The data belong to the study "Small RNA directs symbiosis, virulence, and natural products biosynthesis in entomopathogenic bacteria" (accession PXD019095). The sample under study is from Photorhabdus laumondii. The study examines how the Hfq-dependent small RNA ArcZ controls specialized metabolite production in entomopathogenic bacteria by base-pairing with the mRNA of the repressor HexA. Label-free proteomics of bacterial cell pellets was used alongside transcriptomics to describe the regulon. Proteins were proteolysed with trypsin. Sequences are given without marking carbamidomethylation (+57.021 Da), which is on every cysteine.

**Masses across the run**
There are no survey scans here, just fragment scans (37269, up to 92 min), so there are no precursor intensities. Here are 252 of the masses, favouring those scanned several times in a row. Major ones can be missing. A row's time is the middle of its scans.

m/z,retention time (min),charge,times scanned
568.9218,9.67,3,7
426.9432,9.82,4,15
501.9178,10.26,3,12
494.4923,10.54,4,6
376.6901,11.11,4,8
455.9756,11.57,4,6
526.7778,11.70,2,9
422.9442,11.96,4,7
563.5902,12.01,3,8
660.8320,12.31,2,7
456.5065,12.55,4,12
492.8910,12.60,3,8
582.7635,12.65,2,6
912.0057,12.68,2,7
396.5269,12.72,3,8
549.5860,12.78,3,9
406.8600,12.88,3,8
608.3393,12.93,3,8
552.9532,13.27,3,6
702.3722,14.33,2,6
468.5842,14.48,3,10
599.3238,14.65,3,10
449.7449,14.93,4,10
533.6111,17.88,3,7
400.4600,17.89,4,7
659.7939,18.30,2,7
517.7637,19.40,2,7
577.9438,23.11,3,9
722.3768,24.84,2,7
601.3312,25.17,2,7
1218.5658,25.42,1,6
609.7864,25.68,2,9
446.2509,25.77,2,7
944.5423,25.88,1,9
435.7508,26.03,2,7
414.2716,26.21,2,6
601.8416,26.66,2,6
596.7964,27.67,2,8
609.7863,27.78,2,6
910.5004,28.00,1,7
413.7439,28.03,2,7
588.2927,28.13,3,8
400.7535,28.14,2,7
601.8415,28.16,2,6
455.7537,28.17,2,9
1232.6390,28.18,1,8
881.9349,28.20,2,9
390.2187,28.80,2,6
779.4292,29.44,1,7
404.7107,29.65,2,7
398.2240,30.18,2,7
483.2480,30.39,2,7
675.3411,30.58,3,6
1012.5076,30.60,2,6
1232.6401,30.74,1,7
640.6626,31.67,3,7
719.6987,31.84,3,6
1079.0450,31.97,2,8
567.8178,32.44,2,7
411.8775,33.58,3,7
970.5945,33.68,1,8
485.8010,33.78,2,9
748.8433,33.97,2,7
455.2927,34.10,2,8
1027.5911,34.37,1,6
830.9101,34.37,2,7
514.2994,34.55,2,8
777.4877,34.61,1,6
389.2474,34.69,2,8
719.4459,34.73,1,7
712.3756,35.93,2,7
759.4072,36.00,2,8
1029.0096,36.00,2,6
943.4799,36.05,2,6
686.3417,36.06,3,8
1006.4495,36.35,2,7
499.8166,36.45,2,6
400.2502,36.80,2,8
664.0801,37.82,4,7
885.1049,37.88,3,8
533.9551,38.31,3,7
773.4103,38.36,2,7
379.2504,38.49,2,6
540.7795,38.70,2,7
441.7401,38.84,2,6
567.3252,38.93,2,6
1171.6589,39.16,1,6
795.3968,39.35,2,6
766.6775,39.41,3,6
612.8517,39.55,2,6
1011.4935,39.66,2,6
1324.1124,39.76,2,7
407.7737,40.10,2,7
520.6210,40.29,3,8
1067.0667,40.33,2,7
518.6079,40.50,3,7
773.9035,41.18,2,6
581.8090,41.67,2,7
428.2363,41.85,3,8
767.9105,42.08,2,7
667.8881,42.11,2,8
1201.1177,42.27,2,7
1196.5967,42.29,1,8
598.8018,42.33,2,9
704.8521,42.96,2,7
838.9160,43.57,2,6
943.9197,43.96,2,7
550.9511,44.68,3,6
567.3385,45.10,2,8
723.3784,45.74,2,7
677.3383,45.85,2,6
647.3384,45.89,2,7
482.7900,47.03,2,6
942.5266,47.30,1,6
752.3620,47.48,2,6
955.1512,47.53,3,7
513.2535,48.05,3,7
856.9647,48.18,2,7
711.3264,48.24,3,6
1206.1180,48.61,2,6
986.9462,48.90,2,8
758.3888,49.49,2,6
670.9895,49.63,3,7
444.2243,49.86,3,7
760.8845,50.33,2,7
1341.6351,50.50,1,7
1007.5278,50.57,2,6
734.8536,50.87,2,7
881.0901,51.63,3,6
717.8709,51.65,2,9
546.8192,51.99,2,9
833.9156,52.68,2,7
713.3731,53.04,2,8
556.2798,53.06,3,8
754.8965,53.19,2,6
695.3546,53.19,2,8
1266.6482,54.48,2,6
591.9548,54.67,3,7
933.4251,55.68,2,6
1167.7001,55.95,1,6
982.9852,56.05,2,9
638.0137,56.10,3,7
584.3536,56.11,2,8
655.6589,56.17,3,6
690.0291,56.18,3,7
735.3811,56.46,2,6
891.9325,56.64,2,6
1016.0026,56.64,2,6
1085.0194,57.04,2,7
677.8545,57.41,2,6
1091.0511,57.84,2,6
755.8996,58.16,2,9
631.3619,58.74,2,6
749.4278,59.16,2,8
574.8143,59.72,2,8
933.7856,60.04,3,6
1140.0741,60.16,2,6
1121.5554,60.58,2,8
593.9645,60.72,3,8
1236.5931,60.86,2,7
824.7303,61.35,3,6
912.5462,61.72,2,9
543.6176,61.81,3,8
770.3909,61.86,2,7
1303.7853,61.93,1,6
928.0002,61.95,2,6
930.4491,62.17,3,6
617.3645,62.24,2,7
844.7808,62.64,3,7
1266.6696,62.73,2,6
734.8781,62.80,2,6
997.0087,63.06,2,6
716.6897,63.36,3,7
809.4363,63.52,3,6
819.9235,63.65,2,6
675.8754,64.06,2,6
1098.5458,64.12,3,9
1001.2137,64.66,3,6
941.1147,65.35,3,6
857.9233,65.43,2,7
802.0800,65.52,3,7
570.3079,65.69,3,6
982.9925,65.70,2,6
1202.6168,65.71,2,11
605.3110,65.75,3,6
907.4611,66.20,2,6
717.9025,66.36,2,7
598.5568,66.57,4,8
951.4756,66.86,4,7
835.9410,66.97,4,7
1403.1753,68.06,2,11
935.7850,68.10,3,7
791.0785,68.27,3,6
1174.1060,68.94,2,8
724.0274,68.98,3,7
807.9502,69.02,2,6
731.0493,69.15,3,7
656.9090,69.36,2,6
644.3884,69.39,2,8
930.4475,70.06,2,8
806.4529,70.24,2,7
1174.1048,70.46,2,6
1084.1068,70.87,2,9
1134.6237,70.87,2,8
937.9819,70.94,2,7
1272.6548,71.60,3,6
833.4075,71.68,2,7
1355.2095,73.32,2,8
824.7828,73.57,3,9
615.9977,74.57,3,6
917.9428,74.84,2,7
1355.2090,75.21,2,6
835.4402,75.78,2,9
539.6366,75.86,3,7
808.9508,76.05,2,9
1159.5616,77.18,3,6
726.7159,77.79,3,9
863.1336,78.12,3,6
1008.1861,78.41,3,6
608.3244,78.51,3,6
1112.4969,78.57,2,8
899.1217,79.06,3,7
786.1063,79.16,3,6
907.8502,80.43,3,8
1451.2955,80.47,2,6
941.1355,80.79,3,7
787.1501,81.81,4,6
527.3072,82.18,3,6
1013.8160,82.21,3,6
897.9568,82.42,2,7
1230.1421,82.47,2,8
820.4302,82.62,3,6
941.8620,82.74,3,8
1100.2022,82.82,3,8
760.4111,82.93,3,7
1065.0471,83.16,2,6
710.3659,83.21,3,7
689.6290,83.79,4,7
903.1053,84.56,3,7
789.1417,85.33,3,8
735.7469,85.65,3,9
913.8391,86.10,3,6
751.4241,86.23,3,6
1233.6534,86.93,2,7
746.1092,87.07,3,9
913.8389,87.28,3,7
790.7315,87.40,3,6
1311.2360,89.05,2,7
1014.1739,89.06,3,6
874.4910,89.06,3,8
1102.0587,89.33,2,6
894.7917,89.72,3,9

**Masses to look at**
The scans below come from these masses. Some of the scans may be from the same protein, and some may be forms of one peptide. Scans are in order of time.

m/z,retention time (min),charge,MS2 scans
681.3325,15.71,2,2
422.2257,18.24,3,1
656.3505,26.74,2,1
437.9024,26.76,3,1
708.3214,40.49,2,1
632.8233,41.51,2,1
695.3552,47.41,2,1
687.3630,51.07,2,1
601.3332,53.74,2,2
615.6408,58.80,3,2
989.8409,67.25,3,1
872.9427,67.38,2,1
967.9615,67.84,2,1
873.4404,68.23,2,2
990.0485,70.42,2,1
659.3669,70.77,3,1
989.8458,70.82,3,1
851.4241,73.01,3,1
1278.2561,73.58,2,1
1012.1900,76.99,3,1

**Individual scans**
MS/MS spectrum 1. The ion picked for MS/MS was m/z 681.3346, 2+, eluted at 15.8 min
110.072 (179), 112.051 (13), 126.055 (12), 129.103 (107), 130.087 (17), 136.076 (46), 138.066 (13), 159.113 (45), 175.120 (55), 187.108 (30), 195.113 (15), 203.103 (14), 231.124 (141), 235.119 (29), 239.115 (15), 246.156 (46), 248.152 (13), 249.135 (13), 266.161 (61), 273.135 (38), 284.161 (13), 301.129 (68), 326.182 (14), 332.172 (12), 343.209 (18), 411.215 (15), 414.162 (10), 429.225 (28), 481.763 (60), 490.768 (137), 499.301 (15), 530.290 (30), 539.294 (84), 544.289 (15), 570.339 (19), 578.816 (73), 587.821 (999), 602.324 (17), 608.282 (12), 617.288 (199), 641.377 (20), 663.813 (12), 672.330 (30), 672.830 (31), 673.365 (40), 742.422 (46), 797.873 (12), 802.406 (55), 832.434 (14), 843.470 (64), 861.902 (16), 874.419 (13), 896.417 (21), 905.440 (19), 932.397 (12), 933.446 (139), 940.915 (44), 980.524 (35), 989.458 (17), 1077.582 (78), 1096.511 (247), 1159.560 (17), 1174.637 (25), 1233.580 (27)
Peak labels:
175.120	y1 +R
246.156	y2 +A
602.324	y5 +INE
673.365	y6 +A
802.406	y7 +E
933.446	y8 +M
1096.511	y9 +Y
617.288	y10++ +H
266.161	b2 +KH
429.225	b3 +Y
608.282	y10-H2O++
248.152	b2-H2O
249.135	b2-NH3
411.215	b3-H2O
672.330	prec-H2O++
110.072	imm(H)
136.076	imm(Y)
672.830	prec-H2O++ iso1
Candidates:
- KHYMEAINEAR (confidence 99%)
From: Thymidine kinase (tdk, Q7N457)
Probable co-eluting peptide: SVPPHTTAAGVPAR, 2+, precursor 680.87. Ions: b2 187.108, b3 284.161, y3 343.209, y5 499.301, y6 570.339, y7 641.377, y8 742.422, y9 843.470, y10 980.524, y11 1077.582, y12 1174.637

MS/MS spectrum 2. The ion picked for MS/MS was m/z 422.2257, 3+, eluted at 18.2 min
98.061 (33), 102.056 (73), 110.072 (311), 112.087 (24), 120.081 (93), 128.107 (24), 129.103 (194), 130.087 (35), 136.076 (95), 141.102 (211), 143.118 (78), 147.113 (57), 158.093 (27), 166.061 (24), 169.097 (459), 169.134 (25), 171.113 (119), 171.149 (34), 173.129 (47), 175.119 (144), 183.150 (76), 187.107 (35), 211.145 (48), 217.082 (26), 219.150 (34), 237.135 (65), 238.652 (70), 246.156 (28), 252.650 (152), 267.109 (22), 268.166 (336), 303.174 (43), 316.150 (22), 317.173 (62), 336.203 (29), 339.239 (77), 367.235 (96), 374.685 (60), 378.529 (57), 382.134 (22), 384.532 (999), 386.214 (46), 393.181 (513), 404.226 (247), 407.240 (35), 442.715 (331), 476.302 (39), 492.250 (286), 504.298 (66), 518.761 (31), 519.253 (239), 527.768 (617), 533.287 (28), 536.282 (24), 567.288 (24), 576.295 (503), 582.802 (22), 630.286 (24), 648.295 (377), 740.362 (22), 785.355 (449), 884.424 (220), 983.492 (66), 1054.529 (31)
Peak labels:
175.119	y1 +R
246.156	y2 +A
404.226	y4 +GT
519.253	y5 +D
648.295	y6 +E
785.355	y7 +H
393.181	y7++
884.424	y8 +V
442.715	y8++
983.492	y9 +V
492.250	y9++
1054.529	y10 +A
527.768	y10++
576.295	y11++ +P
384.532	y11+++
211.145	b2 +IP
158.093	y1-NH3
386.214	y4-H2O
630.286	y6-H2O
518.761	y10-H2O++
567.288	y11-H2O++
183.150	a2
141.102	internal-PA-CO
143.118	internal-AV-CO
169.097	internal-PA
171.113	internal-AV
237.135	internal-VH
267.109	internal-HE
268.166	internal-PAV
336.203	internal-VVH
367.235	internal-PAVV
382.134	internal-HED
407.240	internal-AVVH
504.298	internal-PAVVH
102.056	imm(E)
110.072	imm(H)
112.087	imm(R-NH3)
Candidates:
- IPAVVHEDGTAR (confidence 99%)
From: Carbamoyl transferase (GPY51_13570, S4WHU8)

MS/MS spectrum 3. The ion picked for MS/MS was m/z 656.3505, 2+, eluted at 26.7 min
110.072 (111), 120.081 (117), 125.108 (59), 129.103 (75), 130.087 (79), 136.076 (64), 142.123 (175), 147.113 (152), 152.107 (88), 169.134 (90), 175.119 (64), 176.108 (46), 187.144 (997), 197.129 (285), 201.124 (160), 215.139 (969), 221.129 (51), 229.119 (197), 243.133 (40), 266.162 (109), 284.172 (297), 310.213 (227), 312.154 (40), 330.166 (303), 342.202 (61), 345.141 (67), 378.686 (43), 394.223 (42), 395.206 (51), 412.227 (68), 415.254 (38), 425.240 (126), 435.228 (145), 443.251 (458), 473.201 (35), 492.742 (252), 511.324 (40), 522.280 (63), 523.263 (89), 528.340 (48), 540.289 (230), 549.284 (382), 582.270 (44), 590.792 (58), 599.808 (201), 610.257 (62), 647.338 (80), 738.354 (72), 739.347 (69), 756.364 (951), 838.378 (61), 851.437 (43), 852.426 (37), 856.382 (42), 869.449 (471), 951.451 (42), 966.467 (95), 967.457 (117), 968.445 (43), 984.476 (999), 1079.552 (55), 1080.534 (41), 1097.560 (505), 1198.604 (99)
Peak labels:
147.113	y1 +K
284.172	y2 +H
412.227	y3 +Q
540.289	y4 +Q
756.364	y6 +TD
378.686	y6++
869.449	y7 +I
435.228	y7++
984.476	y8 +D
492.742	y8++
1097.560	y9 +I
549.284	y9++
1198.604	y10 +T
599.808	y10++
215.139	b2 +LT
443.251	b4 +ID
129.103	y1-H2O
130.087	y1-NH3
266.162	y2-H2O
394.223	y3-H2O
395.206	y3-NH3
522.280	y4-H2O
523.263	y4-NH3
738.354	y6-H2O
851.437	y7-H2O
852.426	y7-NH3
966.467	y8-H2O
967.457	y8-NH3
1079.552	y9-H2O
1080.534	y9-NH3
197.129	b2-H2O
310.213	b3-H2O
425.240	b4-H2O
187.144	a2
415.254	a4
647.338	prec-H2O++
201.124	internal-ID-CO
229.119	internal-ID
312.154	internal-TID-H2O
330.166	internal-TID
342.202	internal-IDI
345.141	internal-TDQ
473.201	internal-TDQQ
110.072	imm(H)
739.347	y6-H2O iso1
968.445	y8-NH3 iso1
Candidates:
- LTIDITDQQHK (confidence 99%)
From: Antitoxin (GPY51_04060, A0A6L9JMV9)

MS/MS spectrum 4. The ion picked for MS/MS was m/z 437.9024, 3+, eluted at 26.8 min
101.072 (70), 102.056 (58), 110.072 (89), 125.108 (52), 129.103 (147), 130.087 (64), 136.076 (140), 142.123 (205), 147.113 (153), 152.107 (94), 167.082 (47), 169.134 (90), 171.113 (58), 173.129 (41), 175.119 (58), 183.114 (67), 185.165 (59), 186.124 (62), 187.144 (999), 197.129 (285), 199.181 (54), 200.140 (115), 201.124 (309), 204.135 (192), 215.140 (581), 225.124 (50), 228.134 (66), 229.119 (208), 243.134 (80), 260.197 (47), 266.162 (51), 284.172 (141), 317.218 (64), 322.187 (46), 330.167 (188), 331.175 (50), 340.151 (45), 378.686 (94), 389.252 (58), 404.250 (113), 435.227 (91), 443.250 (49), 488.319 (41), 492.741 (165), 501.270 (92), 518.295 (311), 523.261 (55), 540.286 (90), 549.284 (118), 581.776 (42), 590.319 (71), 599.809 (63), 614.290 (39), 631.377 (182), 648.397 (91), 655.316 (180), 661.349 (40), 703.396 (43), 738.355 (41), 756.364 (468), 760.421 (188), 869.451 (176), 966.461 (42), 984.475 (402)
The same neutral mass as scan 3, in a different charge state and at about the same time. Recurring here: that scan's y6, y6++, y7, y7++, y8, y8++, y9++ and y10++.
Peak labels:
147.113	y1 +K
284.172	y2 +H
540.286	y4 +QQ
655.316	y5 +D
756.364	y6 +T
378.686	y6++
869.451	y7 +I
435.227	y7++
984.475	y8 +D
492.741	y8++
549.284	y9++ +I
599.809	y10++ +T
215.140	b2 +LT
443.250	b4 +ID
129.103	y1-H2O
130.087	y1-NH3
266.162	y2-H2O
523.261	y4-NH3
738.355	y6-H2O
966.461	y8-H2O
197.129	b2-H2O
187.144	a2
201.124	internal-ID-CO
229.119	internal-ID
330.167	internal-TID
101.072	imm(Q)
110.072	imm(H)
331.175	internal-TID iso1
Candidates:
- LTIDITDQQHK (confidence 99%)
From: Antitoxin (GPY51_04060, A0A6L9JMV9)

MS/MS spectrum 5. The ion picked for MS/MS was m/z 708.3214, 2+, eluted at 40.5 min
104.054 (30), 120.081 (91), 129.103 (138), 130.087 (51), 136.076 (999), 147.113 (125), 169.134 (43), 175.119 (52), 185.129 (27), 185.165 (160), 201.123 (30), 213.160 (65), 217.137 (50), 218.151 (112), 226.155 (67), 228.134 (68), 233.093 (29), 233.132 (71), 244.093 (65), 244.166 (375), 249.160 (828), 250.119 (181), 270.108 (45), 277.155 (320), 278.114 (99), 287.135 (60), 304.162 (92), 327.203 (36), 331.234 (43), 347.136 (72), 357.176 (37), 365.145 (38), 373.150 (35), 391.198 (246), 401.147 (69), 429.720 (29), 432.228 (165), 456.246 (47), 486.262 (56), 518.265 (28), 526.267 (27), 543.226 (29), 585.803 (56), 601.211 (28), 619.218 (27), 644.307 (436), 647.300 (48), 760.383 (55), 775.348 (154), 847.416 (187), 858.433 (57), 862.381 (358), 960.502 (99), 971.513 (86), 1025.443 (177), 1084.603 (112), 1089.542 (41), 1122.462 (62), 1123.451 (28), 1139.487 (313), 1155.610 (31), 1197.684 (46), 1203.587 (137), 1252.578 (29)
Peak labels:
147.113	y1 +K
244.166	y2 +P
432.228	y4 +GM
644.307	y6 +PD
775.348	y7 +M
862.381	y8 +S
1025.443	y9 +Y
1139.487	y10 +N
1252.578	y11 +L
277.155	b2 +YL
391.198	b3 +N
129.103	y1-H2O
130.087	y1-NH3
226.155	y2-H2O
1122.462	y10-NH3
249.160	a2
228.134	internal-LN
250.119	internal-NY-CO
270.108	internal-PDG
278.114	internal-NY
347.136	internal-NYS-H2O
365.145	internal-NYS
401.147	internal-MPDG
104.054	imm(M)
136.076	imm(Y)
1123.451	y10-NH3 iso1
Candidates:
- YLNYSMPDGMPK (confidence 99%)
From: YijD family membrane protein (GPY51_06715, A0A6L9JQ68)

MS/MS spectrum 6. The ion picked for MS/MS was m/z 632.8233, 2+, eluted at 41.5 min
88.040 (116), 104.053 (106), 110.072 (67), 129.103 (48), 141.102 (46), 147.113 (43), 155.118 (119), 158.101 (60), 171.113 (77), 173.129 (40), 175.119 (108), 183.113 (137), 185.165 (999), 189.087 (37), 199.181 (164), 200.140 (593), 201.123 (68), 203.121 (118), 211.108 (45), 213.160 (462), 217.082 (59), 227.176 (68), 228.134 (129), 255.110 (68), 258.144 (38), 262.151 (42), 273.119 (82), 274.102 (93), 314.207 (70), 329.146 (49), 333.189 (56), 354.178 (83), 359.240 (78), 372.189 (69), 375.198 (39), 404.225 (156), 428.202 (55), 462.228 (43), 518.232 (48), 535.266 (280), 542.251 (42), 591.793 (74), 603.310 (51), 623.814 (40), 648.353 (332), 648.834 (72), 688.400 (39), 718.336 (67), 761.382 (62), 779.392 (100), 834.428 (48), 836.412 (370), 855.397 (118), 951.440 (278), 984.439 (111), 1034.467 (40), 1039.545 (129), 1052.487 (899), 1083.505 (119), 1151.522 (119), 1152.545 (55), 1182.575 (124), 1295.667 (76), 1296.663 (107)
Peak labels:
175.119	y1 +R
262.151	y2 +S
333.189	y3 +A
404.225	y4 +A
535.266	y5 +M
648.353	y6 +L
779.392	y7 +M
836.412	y8 +G
951.440	y9 +D
1052.487	y10 +T
213.160	b2 +LV
314.207	b3 +T
761.382	y7-H2O
1034.467	y10-H2O
185.165	a2
623.814	prec-H2O++
173.129	internal-VT-CO
183.113	internal-VT-H2O
189.087	internal-TD-CO
201.123	internal-VT
217.082	internal-TD
274.102	internal-TDG
88.040	imm(D)
104.053	imm(M)
Candidates:
- LVTDGMLMAASR (confidence 99%)
From: NAD-dependent malic enzyme (maeA, Q7N6K4)
Probable co-eluting peptide: NLGNTVIVVEHDEDAIR, 3+, precursor 631.99. Ions: b2 228.134, y3 359.240, y5 603.310, y6 718.336, y7 855.397, y8 984.439, y9 1083.505, y10 1182.575, y11 1295.667

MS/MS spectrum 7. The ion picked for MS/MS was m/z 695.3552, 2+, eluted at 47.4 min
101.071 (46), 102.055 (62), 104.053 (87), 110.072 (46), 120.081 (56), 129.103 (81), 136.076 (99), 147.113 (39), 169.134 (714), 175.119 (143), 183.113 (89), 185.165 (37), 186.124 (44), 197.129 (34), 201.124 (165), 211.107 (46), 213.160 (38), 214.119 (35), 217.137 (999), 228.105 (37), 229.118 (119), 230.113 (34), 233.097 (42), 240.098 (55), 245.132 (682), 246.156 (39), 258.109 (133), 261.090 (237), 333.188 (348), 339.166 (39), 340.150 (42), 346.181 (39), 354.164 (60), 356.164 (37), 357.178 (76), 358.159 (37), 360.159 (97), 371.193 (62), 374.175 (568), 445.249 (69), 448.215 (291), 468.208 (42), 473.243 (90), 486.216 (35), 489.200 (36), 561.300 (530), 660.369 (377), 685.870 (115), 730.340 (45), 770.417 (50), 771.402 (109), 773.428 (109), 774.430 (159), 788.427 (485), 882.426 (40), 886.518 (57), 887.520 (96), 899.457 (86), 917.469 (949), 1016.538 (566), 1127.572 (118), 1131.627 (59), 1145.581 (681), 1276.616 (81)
Peak labels:
175.119	y1 +R
246.156	y2 +A
333.188	y3 +S
448.215	y4 +D
561.300	y5 +I
660.369	y6 +V
788.427	y7 +Q
917.469	y8 +E
1016.538	y9 +V
1145.581	y10 +E
1276.616	y11 +M
245.132	b2 +LM
374.175	b3 +E
473.243	b4 +V
730.340	b6 +EQ
770.417	y7-H2O
771.402	y7-NH3
899.457	y8-H2O
356.164	b3-H2O
217.137	a2
346.181	a3
445.249	a4
185.165	internal-VI-CO
201.124	internal-EV-CO
211.107	internal-EV-H2O
213.160	internal-VI
229.118	internal-EV
230.113	internal-EQ-CO
233.097	internal-ME-CO
240.098	internal-EQ-H2O
258.109	internal-EQ
261.090	internal-ME
339.166	internal-VEQ-H2O
340.150	internal-EVE-H2O
357.178	internal-VEQ
358.159	internal-EVE
360.159	internal-MEV
486.216	internal-EVEQ
489.200	internal-MEVE
101.071	imm(Q)
102.055	imm(E)
104.053	imm(M)
Candidates:
- LMEVEQVIDSAR (confidence 99%)
From: Biotin synthase (bioB, Q7N6Q7)

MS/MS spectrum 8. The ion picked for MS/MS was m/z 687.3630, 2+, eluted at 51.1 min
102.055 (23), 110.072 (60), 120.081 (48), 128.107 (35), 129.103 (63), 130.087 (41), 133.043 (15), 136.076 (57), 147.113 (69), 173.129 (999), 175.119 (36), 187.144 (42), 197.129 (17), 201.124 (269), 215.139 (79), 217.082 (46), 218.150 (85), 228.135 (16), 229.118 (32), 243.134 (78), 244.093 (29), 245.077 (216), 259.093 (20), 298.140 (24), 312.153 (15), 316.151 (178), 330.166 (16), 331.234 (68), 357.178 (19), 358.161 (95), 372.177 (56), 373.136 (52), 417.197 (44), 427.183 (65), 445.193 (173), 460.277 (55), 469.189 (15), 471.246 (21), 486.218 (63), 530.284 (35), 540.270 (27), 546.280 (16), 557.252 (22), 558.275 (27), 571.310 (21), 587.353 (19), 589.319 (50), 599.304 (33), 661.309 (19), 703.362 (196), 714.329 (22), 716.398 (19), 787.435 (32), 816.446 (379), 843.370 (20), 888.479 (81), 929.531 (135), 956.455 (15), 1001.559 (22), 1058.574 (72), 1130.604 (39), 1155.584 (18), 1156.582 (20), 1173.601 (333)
Peak labels:
147.113	y1 +K
218.150	y2 +A
331.234	y3 +L
460.277	y4 +E
589.319	y5 +E
703.362	y6 +N
816.446	y7 +L
929.531	y8 +I
1058.574	y9 +E
1173.601	y10 +D
201.124	b2 +SI
316.151	b3 +D
445.193	b4 +E
558.275	b5 +I
1156.582	b10
129.103	y1-H2O
130.087	y1-NH3
571.310	y5-H2O
1155.584	y10-H2O
298.140	b3-H2O
427.183	b4-H2O
540.270	b5-H2O
173.129	a2
417.197	a4
530.284	a5
215.139	internal-EI-CO
217.082	internal-DE-CO
228.135	internal-LN
229.118	internal-ID
243.134	internal-EI
244.093	internal-NE
245.077	internal-DE
259.093	internal-EE
357.178	internal-LNE
358.161	internal-IDE
372.177	internal-EEL
373.136	internal-NEE
471.246	internal-IDEI
486.218	internal-LNEE
102.055	imm(E)
Candidates:
- SIDEILNEELAK (confidence 99%)
From: Antitoxin (GPY51_04060, A0A6L9JMV9)

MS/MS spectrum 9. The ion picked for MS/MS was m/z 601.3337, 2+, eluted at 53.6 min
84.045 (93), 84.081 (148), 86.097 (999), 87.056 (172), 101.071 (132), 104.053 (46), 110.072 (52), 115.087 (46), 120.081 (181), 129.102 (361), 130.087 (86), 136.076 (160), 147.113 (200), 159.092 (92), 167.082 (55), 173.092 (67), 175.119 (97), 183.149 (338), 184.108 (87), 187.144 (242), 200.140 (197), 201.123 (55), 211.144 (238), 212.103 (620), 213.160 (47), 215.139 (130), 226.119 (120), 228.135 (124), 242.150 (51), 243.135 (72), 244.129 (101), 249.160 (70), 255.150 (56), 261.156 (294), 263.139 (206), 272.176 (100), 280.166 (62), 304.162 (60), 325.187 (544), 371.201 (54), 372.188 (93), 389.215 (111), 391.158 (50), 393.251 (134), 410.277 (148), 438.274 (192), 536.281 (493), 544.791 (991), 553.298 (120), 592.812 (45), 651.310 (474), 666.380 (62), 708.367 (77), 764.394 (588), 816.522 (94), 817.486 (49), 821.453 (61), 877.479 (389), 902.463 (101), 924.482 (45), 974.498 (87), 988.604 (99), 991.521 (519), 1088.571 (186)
Peak labels:
147.113	y1 +K
261.156	y2 +N
389.215	y3 +Q
536.281	y4 +F
651.310	y5 +D
764.394	y6 +L
877.479	y7 +L
991.521	y8 +N
1088.571	y9 +P
544.791	y9++
211.144	b2 +LP
325.187	b3 +N
438.274	b4 +L
666.380	b6 +LD
129.102	y1-H2O
130.087	y1-NH3
244.129	y2-NH3
371.201	y3-H2O
372.188	y3-NH3
974.498	y8-NH3
924.482	b8-NH3
183.149	a2
410.277	a4
184.108	internal-PN-CO
200.140	internal-NL-CO
212.103	internal-PN
228.135	internal-NL
391.158	internal-DFQ
553.298	internal-PNLLD
84.045	imm(Q-NH3)
84.081	imm(K-NH3)
86.097	imm(L/I)
87.056	imm(N)
101.071	imm(Q)
120.081	imm(F)
Candidates:
- LPNLLDFQNK (confidence 99%)
From: NAD-dependent malic enzyme (maeA, Q7N6K4)

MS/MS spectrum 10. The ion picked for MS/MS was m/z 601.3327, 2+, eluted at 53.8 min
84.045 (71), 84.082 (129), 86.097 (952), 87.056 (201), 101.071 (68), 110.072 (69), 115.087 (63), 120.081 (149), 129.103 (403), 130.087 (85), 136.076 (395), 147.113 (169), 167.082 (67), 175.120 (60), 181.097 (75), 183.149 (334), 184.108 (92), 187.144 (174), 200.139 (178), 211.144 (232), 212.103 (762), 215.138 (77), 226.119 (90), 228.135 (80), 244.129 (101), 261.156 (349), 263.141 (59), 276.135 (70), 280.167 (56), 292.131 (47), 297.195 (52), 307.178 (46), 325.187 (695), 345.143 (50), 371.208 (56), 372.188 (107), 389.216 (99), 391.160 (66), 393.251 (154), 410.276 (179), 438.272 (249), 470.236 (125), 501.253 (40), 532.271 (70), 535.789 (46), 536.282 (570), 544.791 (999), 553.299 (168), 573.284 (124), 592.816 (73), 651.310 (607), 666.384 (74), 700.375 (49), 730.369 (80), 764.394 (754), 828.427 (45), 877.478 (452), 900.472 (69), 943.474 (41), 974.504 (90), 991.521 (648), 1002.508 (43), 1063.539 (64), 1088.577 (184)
Same precursor as scan 9 and at about the same time. The peaks in common include scan 9's y3, y4, y5, y6, y7, y8, y9 and y9++.
Peak labels:
147.113	y1 +K
261.156	y2 +N
389.216	y3 +Q
536.282	y4 +F
651.310	y5 +D
764.394	y6 +L
877.478	y7 +L
991.521	y8 +N
1088.577	y9 +P
544.791	y9++
211.144	b2 +LP
325.187	b3 +N
438.272	b4 +L
666.384	b6 +LD
129.103	y1-H2O
130.087	y1-NH3
244.129	y2-NH3
371.208	y3-H2O
372.188	y3-NH3
974.504	y8-NH3
535.789	y9-H2O++
307.178	b3-H2O
183.149	a2
297.195	a3
410.276	a4
592.816	prec-NH3++
184.108	internal-PN-CO
200.139	internal-NL-CO
212.103	internal-PN
228.135	internal-NL
276.135	internal-FQ
391.160	internal-DFQ
553.299	internal-PNLLD
700.375	internal-PNLLDF
84.045	imm(Q-NH3)
84.082	imm(K-NH3)
86.097	imm(L/I)
87.056	imm(N)
101.071	imm(Q)
120.081	imm(F)
Candidates:
- LPNLLDFQNK (confidence 99%)
From: NAD-dependent malic enzyme (maeA, Q7N6K4)

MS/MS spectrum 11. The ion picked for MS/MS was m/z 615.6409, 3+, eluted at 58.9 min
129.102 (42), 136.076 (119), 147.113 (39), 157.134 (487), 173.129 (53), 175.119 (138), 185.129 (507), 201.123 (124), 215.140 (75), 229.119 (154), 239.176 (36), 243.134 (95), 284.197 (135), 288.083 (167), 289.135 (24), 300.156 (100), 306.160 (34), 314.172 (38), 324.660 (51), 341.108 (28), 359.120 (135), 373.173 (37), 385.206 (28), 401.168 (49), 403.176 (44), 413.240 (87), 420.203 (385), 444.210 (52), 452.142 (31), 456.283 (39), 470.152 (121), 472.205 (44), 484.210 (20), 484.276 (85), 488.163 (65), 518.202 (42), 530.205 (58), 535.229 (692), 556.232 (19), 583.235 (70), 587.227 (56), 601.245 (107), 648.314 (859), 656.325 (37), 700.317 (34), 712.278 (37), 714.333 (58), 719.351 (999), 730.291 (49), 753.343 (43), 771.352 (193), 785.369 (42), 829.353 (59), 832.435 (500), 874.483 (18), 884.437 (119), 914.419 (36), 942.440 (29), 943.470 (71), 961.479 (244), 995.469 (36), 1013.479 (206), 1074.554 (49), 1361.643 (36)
Peak labels: nothing assigned
Candidates: unknown

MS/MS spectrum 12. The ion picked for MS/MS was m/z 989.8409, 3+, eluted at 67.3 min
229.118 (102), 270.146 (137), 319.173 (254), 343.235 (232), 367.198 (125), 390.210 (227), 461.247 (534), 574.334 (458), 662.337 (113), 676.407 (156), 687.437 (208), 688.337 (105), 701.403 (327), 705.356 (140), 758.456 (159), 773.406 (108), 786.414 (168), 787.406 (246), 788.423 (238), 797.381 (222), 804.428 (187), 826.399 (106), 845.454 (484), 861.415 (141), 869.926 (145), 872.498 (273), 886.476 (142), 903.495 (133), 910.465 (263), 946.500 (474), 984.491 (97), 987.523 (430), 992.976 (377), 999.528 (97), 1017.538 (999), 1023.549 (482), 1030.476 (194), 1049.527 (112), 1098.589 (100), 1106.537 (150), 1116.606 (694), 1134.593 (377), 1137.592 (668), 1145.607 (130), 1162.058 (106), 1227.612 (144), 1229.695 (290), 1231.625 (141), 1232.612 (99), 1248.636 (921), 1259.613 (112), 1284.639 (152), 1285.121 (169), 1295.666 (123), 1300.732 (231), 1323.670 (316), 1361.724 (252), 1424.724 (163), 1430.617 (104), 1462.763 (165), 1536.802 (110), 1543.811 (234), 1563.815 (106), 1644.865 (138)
Peak labels:
343.235	y3 +PVK
701.403	y6 +PFN
845.454	y8 +GS
946.500	y9 +T
1017.538	y10 +A
1116.606	y11 +V
1229.695	y12 +L
1300.732	y13 +A
1543.811	y16 +DGA
1644.865	y17 +T
229.118	b2 +VE
797.381	b7
910.465	b8 +I
1023.549	b9 +I
1137.592	b10 +N
1323.670	b11 +W
662.337	b11++
1424.724	b12 +T
869.926	b16++
999.528	y10-H2O
1098.589	y11-H2O
1134.593	y22-H2O++
861.415	b16-NH3++
1295.666	a11
Candidates:
- VEARPEDIINWTDGAALVATGSPFNPVK (confidence 90%)
From: NAD-dependent malic enzyme (maeA, Q7N6K4)

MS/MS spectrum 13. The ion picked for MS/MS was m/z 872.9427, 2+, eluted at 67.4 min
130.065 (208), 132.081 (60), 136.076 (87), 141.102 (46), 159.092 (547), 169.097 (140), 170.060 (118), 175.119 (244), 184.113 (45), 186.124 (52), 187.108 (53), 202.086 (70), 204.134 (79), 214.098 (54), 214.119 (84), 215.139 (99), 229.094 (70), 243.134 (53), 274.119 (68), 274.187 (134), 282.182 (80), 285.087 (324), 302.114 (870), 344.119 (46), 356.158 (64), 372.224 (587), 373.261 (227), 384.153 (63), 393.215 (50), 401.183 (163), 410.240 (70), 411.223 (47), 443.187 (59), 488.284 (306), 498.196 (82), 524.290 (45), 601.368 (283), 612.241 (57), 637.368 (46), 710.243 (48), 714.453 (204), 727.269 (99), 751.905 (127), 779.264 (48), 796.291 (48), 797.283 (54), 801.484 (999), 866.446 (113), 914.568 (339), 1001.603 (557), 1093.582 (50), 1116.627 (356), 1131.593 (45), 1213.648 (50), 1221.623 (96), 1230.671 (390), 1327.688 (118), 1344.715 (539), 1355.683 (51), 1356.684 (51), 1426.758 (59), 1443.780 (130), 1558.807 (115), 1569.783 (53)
Peak labels:
175.119	y1 +R
274.187	y2 +V
488.284	y4 +DV
601.368	y5 +L
714.453	y6 +L
801.484	y7 +S
914.568	y8 +I
1001.603	y9 +S
1116.627	y10 +D
1230.671	y11 +N
1344.715	y12 +N
1443.780	y13 +V
1558.807	y14 +D
302.114	b2 +WD
401.183	b3 +V
1213.648	y11-NH3
1327.688	y12-NH3
1426.758	y13-NH3
498.196	b4-NH3
612.241	b5-NH3
727.269	b6-NH3
274.119	a2
186.124	internal-VN-CO
214.119	internal-VN
229.094	internal-NN
344.119	internal-NND
443.187	internal-DVNN
159.092	imm(W)
Candidates:
- WDVNNDSISLLDVVR (confidence 90%)
From: NAD-dependent malic enzyme (maeA, Q7N6K4)
Probable co-eluting peptide: ELPALQNISMYIPAGK, 2+, precursor 872.97. Ions: y2 204.134, b2 243.134, y4 372.224, b4 411.223, y8 866.446, y10 1093.582, y11 1221.623

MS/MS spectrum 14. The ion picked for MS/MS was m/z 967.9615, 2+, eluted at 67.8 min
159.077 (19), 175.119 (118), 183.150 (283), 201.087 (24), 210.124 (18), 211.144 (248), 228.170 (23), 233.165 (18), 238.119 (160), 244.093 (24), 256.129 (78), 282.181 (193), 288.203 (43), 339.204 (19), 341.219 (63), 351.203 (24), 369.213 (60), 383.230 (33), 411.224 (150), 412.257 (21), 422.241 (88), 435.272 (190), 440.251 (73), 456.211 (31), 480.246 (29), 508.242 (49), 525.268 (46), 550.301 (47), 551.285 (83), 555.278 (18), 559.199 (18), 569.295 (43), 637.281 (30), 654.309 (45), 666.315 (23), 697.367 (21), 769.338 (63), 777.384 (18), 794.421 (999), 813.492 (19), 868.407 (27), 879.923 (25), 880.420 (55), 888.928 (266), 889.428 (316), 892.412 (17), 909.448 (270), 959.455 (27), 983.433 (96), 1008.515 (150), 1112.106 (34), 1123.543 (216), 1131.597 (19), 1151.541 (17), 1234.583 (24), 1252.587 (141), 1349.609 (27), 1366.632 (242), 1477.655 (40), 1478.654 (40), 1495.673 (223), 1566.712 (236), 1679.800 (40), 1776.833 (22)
Peak labels:
175.119	y1 +R
288.203	y2 +I
435.272	y3 +F
550.301	y4 +D
697.367	y5 +F
794.421	y6 +P
909.448	y7 +D
1008.515	y8 +V
1123.543	y9 +D
1252.587	y10 +E
1366.632	y11 +N
1495.673	y12 +E
1566.712	y13 +A
1679.800	y14 +L
1776.833	y15 +P
888.928	y15++
159.077	b2 +GT
256.129	b3 +P
369.213	b4 +L
440.251	b5 +A
569.295	b6 +E
1234.583	y10-H2O
1349.609	y11-NH3
1477.655	y12-H2O
1478.654	y12-NH3
879.923	y15-H2O++
880.420	y15-NH3++
238.119	b3-H2O
351.203	b4-H2O
422.241	b5-H2O
551.285	b6-H2O
666.315	b7-NH3
341.219	a4
412.257	a5
959.455	prec-NH3++
183.150	internal-PL-CO
201.087	internal-AE
211.144	internal-PL
244.093	internal-EN
282.181	internal-PLA
383.230	internal-TPLA
411.224	internal-PLAE
525.268	internal-PLAEN
654.309	internal-PLAENE
889.428	y15++ iso1
Candidates:
- GTPLAENEDVDPFDFIR (confidence 99%)
From: Biotin synthase (bioB, Q7N6Q7)

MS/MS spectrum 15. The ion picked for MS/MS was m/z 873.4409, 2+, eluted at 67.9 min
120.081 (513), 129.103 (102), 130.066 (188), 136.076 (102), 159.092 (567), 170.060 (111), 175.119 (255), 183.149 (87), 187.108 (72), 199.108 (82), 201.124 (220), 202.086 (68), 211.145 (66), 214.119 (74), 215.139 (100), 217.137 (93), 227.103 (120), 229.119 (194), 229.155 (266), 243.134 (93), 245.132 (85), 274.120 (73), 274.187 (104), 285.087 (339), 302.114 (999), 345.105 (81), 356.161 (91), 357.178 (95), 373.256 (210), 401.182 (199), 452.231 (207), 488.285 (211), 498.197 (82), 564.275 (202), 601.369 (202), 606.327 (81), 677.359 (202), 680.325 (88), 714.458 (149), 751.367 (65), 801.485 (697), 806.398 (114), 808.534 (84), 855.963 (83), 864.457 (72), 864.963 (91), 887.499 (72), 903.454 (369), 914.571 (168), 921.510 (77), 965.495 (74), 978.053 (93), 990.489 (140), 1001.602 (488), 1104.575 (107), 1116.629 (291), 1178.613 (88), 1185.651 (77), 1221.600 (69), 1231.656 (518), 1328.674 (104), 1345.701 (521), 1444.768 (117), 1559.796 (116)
Peak labels:
175.119	y1 +R
274.187	y2 +V
373.256	y3 +V
488.285	y4 +D
601.369	y5 +L
714.458	y6 +L
801.485	y7 +S
914.571	y8 +I
1001.602	y9 +S
1116.629	y10 +D
1231.656	y11 +N[Deamidated]
1345.701	y12 +N
1444.768	y13 +V
1559.796	y14 +D
302.114	b2 +WD
401.182	b3 +V
1328.674	y12-NH3
498.197	b4-NH3
274.120	a2
201.124	internal-SI
214.119	internal-VN
229.119	internal-LD
345.105	internal-NN[Deamidated]D
159.092	imm(W)
Candidates:
- WDVNN[Deamidated]DSISLLDVVR (confidence 40%)
From: NAD-dependent malic enzyme (maeA, Q7N6K4), if the peptide is right

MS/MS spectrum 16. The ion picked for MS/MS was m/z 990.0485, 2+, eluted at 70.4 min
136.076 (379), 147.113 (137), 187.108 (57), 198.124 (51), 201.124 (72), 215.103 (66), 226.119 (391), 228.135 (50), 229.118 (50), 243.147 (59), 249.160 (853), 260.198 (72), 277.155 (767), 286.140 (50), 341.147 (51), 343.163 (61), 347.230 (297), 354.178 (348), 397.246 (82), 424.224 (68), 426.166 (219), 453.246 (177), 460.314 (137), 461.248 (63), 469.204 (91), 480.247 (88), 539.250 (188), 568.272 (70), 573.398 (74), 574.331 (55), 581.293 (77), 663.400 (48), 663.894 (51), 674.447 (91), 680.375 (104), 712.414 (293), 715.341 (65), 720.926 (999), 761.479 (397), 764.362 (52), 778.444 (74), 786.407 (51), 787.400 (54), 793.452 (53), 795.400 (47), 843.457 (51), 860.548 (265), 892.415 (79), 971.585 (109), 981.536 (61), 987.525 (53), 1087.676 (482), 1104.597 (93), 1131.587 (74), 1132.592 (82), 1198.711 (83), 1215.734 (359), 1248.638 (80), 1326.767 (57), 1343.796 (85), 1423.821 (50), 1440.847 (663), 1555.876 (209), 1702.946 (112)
Peak labels:
147.113	y1 +K
260.198	y2 +I
347.230	y3 +S
460.314	y4 +L
573.398	y5 +L
674.447	y6 +T
761.479	y7 +S
860.548	y8 +V
1087.676	y10 +VQ
1215.734	y11 +Q
1343.796	y12 +Q
1440.847	y13 +P
720.926	y13++
1555.876	y14 +D
778.444	y14++
1702.946	y15 +F
277.155	b2 +IY
424.224	b3 +F
539.250	b4 +D
764.362	b6 +PQ
892.415	b7 +Q
971.585	y9-NH3
1198.711	y11-NH3
1326.767	y12-NH3
663.400	y12-H2O++
1423.821	y13-NH3
712.414	y13-NH3++
843.457	y15-NH3++
249.160	a2
981.536	prec-NH3++
187.108	internal-VS
198.124	internal-PQ-CO
201.124	internal-LS
226.119	internal-PQ
228.135	internal-QV
341.147	internal-DPQ
354.178	internal-PQQ
426.166	internal-YFD
453.246	internal-PQQV
469.204	internal-DPQQ
680.375	internal-PQQVQV
136.076	imm(Y)
663.894	y12-H2O++ iso1
Candidates:
- IYFDPQQVQVSTLLSIK (confidence 99%)
From: Biotin synthase (bioB, Q7N6Q7)

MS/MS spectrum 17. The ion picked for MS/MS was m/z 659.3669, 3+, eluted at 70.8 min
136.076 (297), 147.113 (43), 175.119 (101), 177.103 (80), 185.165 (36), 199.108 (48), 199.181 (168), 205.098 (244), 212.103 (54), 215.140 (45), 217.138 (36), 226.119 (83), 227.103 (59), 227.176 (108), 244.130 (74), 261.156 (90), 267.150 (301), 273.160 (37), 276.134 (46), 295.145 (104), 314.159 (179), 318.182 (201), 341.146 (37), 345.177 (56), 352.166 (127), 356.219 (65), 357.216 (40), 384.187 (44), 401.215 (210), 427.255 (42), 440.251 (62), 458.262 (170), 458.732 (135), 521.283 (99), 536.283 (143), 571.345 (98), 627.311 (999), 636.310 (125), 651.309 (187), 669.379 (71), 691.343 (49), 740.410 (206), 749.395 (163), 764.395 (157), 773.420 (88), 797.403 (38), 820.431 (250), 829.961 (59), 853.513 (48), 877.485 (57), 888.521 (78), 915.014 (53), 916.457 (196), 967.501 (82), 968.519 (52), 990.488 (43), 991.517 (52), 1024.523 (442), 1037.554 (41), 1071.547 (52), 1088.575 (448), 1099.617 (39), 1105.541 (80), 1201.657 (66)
Against scan 9, this peptide measures about 774.43 Da heavier. Recurring here: scan 9's y1, y2, y4, y5, y6, y7, y8 and y9. Shifted by that mass: that scan's b3 to 1099.617 (b10 here).
Peak labels:
147.113	y1 +K
261.156	y2 +N
536.283	y4 +FQ
651.309	y5 +D
764.395	y6 +L
877.485	y7 +L
991.517	y8 +N
1088.575	y9 +P
1201.657	y10 +L
773.420	y13++ +TDK
829.961	y14++ +L
915.014	y16++ +GL
205.098	b2 +FG
318.182	b3 +L
888.521	b8
1099.617	b10 +PN
244.130	y2-NH3
1071.547	y9-NH3
177.103	a2
345.177	internal-TDK
357.216	internal-DKL
458.262	internal-LTDK
Candidates:
- FGLLTDKLPNLLDFQNK (confidence 99%)
From: NAD-dependent malic enzyme (maeA, Q7N6K4)
Probable co-eluting peptide: FFGFALDFAQR, 2+, precursor 659.83. Ions: y1 175.119, b2 295.145, b3 352.166, y4 521.283, y5 636.310, y6 749.395, y7 820.431, y8 967.501, y9 1024.523

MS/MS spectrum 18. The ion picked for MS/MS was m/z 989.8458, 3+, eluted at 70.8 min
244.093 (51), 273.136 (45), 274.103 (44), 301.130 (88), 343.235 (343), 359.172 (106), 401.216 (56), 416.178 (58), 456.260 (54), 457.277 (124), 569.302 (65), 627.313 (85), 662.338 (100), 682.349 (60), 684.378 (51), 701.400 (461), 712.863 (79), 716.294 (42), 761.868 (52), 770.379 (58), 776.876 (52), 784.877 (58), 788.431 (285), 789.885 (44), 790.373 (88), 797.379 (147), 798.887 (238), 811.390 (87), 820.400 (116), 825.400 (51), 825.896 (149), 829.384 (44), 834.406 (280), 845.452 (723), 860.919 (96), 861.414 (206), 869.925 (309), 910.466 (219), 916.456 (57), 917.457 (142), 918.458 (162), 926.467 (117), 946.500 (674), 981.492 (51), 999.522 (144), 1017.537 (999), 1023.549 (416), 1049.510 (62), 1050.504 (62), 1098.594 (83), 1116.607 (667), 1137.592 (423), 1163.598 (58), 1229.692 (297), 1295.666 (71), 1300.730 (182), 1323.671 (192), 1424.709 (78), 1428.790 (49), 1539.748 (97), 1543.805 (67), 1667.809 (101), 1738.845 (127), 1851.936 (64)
The same precursor as scan 12, but 4 min later. Recurring here: that scan's y6, y8, y9, y10, y11, y12, y13 and y16.
Peak labels:
343.235	y3 +PVK
457.277	y4 +N
701.400	y6 +PF
788.431	y7 +S
845.452	y8 +G
946.500	y9 +T
1017.537	y10 +A
1116.607	y11 +V
1229.692	y12 +L
1300.730	y13 +A
1428.790	y15 +GA
1543.805	y16 +D
456.260	b4
682.349	b6 +PE
797.379	b7 +D
910.466	b8 +I
1023.549	b9 +I
1137.592	b10 +N
569.302	b10++
1323.671	b11 +W
662.338	b11++
1424.709	b12 +T
712.863	b12++
1539.748	b13 +D
770.379	b13++
798.887	b14++ +G
1667.809	b15 +A
834.406	b15++
1738.845	b16 +A
869.925	b16++
1851.936	b17 +L
926.467	b17++
684.378	y6-NH3
999.522	y10-H2O
1098.594	y11-H2O
761.868	b13-NH3++
789.885	b14-H2O++
790.373	b14-NH3++
825.400	b15-H2O++
825.896	b15-NH3++
860.919	b16-H2O++
861.414	b16-NH3++
917.457	b17-H2O++
1295.666	a11
244.093	internal-DGA
273.136	internal-NW-CO
274.103	internal-TDG
301.130	internal-NW
359.172	internal-PFN
Candidates:
- VEARPEDIINWTDGAALVATGSPFNPVK (confidence 99%)
From: NAD-dependent malic enzyme (maeA, Q7N6K4)

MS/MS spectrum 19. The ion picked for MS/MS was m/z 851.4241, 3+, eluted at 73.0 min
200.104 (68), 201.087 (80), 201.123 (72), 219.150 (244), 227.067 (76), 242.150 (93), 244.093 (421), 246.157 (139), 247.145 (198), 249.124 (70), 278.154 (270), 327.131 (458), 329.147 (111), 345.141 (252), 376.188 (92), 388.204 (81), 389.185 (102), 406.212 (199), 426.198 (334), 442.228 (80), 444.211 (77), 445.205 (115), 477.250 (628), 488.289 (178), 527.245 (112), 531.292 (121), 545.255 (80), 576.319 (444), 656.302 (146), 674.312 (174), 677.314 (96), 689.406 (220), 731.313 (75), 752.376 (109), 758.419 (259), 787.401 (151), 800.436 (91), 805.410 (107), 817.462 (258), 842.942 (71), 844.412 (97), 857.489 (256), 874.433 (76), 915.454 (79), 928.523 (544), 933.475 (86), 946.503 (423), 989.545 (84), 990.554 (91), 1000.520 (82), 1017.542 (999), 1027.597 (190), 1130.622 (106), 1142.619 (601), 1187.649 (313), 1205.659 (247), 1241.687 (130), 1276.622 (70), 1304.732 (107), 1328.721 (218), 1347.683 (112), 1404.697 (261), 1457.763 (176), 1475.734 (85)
Peak labels:
278.154	y2 +MK
406.212	y3 +Q
477.250	y4 +A
576.319	y5 +V
689.406	y6 +I
817.462	y7 +Q
946.503	y8 +E
1017.542	y9 +A
1130.622	y10 +I
1187.649	y11 +G
1347.683	y12 +C
1404.697	y13 +G
1475.734	y14 +A
874.433	y18++
244.093	b2 +DQ
345.141	b3 +T
444.211	b4 +V
545.255	b5 +T
805.410	b7 +FL
933.475	b9 +GA
388.204	y3-H2O
389.185	y3-NH3
800.436	y7-NH3
1000.520	y9-NH3
227.067	b2-NH3
327.131	b3-H2O
426.198	b4-H2O
527.245	b5-H2O
674.312	b6-H2O
787.401	b7-H2O
915.454	b9-H2O
1276.622	prec++
200.104	internal-AQ
201.087	internal-AE
201.123	internal-TV
242.150	internal-QI
249.124	internal-TF
329.147	internal-AEQ
442.228	internal-IAEQ
Candidates:
- DQTVTFLGAGSAGCGIAEQIVAQMK (confidence 99%)
From: NAD-dependent malic enzyme (maeA, Q7N6K4)

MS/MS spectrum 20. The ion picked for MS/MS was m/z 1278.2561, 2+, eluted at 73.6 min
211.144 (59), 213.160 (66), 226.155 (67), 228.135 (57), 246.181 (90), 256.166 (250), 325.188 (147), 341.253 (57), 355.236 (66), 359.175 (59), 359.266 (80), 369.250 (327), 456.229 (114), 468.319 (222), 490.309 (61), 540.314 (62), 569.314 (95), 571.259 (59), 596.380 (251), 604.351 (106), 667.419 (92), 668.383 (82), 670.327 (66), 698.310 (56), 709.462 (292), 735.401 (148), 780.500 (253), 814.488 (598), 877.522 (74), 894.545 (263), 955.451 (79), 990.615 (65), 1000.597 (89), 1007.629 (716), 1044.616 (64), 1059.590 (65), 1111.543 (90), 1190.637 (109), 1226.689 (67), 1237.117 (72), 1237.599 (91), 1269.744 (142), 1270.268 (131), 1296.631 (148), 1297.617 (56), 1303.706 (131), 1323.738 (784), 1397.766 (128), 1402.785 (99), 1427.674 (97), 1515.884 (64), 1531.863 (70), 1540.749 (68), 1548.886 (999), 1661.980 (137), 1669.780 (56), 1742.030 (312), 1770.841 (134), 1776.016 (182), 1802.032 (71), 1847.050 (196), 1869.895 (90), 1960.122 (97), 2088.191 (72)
Peak labels:
246.181	y2 +VK
359.266	y3 +L
490.309	y4 +M
604.351	y5 +N
814.488	y7 +PI
1000.597	y9 +SV
1226.689	y11 +PE
1323.738	y12 +P
1548.886	y14 +PK
1661.980	y15 +L
1776.016	y16 +N
1847.050	y17 +A
1960.122	y18 +L
2088.191	y19 +Q
256.166	b3 +AAL
369.250	b4 +L
468.319	b5 +V
596.380	b6 +Q
709.462	b7 +L
780.500	b8 +A
894.545	b9 +N
1007.629	b10 +L
1742.030	b17
341.253	y3-H2O
1531.863	y14-NH3
877.522	b9-NH3
1269.744	prec-NH3++
211.144	internal-LP
213.160	internal-LV
226.155	internal-PK
228.135	internal-VQ
325.188	internal-NLP
359.175	internal-INM
456.229	internal-PINM
569.314	internal-PINML
668.383	internal-PINMLV
Candidates:
- AALLVQLANLPKPPESVPINMLVK (confidence 99%)
From: Biotin synthase (bioB, Q7N6Q7)

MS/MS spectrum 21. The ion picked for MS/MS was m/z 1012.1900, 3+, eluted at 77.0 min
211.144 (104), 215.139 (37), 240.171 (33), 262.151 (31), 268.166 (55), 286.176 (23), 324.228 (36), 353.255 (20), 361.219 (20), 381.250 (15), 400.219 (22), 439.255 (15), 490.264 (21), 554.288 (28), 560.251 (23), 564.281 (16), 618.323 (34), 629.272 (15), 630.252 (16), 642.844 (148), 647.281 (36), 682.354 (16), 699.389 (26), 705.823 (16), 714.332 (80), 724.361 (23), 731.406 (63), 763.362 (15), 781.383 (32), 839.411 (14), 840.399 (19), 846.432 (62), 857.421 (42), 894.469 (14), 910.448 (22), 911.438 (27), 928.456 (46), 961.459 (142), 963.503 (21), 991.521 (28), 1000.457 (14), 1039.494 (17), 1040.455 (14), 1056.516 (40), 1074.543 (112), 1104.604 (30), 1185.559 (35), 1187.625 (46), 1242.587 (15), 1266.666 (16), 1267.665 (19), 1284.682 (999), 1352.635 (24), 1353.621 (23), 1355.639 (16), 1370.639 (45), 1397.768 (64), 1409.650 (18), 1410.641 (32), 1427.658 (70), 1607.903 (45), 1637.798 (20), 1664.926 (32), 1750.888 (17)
Peak labels:
262.151	y2 +SR
361.219	y3 +V
490.264	y4 +E
618.323	y5 +Q
731.406	y6 +I
846.432	y7 +D
961.459	y8 +D
1074.543	y9 +I
1187.625	y10 +L
1284.682	y11 +P
642.844	y11++
1397.768	y12 +L
699.389	y12++
1607.903	y14 +PL
1664.926	y15 +G
215.139	b2 +TL
286.176	b3 +A
400.219	b4 +N
560.251	b5 +C
647.281	b6 +S
857.421	b8 +PL
928.456	b9 +A
1056.516	b10 +Q
1185.559	b11 +E
1242.587	b12 +G
1370.639	b13 +Q
1427.658	b14 +G
1637.798	b16 +PL
1750.888	b17 +L
1266.666	y11-H2O
1267.665	y11-NH3
268.166	b3-H2O
629.272	b6-H2O
630.252	b6-NH3
839.411	b8-H2O
840.399	b8-NH3
910.448	b9-H2O
911.438	b9-NH3
1039.494	b10-NH3
1352.635	b13-H2O
1353.621	b13-NH3
1409.650	b14-H2O
1410.641	b14-NH3
211.144	internal-PL
324.228	internal-PLL
381.250	internal-GPLL
439.255	internal-PLID
554.288	internal-PLIDD
Candidates:
- TLANCSPLAQEGQGPLLPLIDDIQEVSR (confidence 99%)
From: NAD-dependent malic enzyme (maeA, Q7N6K4)

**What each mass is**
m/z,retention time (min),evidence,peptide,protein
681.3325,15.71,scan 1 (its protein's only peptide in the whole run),KHYMEAINEAR,tdk (rests on one peptide)
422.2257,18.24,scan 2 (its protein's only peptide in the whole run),IPAVVHEDGTAR,Carbamoyl transferase (S4WHU8) (rests on one peptide)
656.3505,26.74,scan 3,LTIDITDQQHK,Antitoxin (A0A6L9JMV9)
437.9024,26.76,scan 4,LTIDITDQQHK,Antitoxin (A0A6L9JMV9)
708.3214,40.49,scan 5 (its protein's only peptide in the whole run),YLNYSMPDGMPK,YijD family membrane protein (A0A6L9JQ68) (rests on one peptide)
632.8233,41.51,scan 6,LVTDGMLMAASR,maeA
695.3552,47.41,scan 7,LMEVEQVIDSAR,bioB
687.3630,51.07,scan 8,SIDEILNEELAK,Antitoxin (A0A6L9JMV9)
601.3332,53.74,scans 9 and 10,LPNLLDFQNK,maeA
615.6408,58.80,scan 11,unassigned,-
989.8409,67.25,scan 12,VEARPEDIINWTDGAALVATGSPFNPVK,maeA
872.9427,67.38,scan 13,WDVNNDSISLLDVVR,maeA
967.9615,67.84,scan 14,GTPLAENEDVDPFDFIR,bioB
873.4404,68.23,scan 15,WDVNN[Deamidated]DSISLLDVVR (only a guess),"maeA, if the peptide is right"
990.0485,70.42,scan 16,IYFDPQQVQVSTLLSIK,bioB
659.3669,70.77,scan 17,FGLLTDKLPNLLDFQNK,maeA
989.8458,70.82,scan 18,VEARPEDIINWTDGAALVATGSPFNPVK,maeA
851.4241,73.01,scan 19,DQTVTFLGAGSAGCGIAEQIVAQMK,maeA
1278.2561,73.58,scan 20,AALLVQLANLPKPPESVPINMLVK,bioB
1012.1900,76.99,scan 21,TLANCSPLAQEGQGPLLPLIDDIQEVSR,maeA

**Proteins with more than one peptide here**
- Scans 3, 4 and 8: 2 peptides of Antitoxin (GPY51_04060, A0A6L9JMV9). These scans cover residues 4-14 and 69-80 of its 84 residues.
- Scans 6, 9, 10, 12, 13, 17, 18, 19 and 21: 7 peptides of NAD-dependent malic enzyme (maeA, Q7N6K4). These scans cover residues 295-319, 338-354, 365-379, 423-450 and 481-520 of its 565 residues. Scan 15 may belong here too.
- Scans 7, 14, 16 and 20: 4 peptides of Biotin synthase (bioB, Q7N6Q7). These scans cover residues 33-49, 75-86, 203-226 and 229-245 of its 345 residues.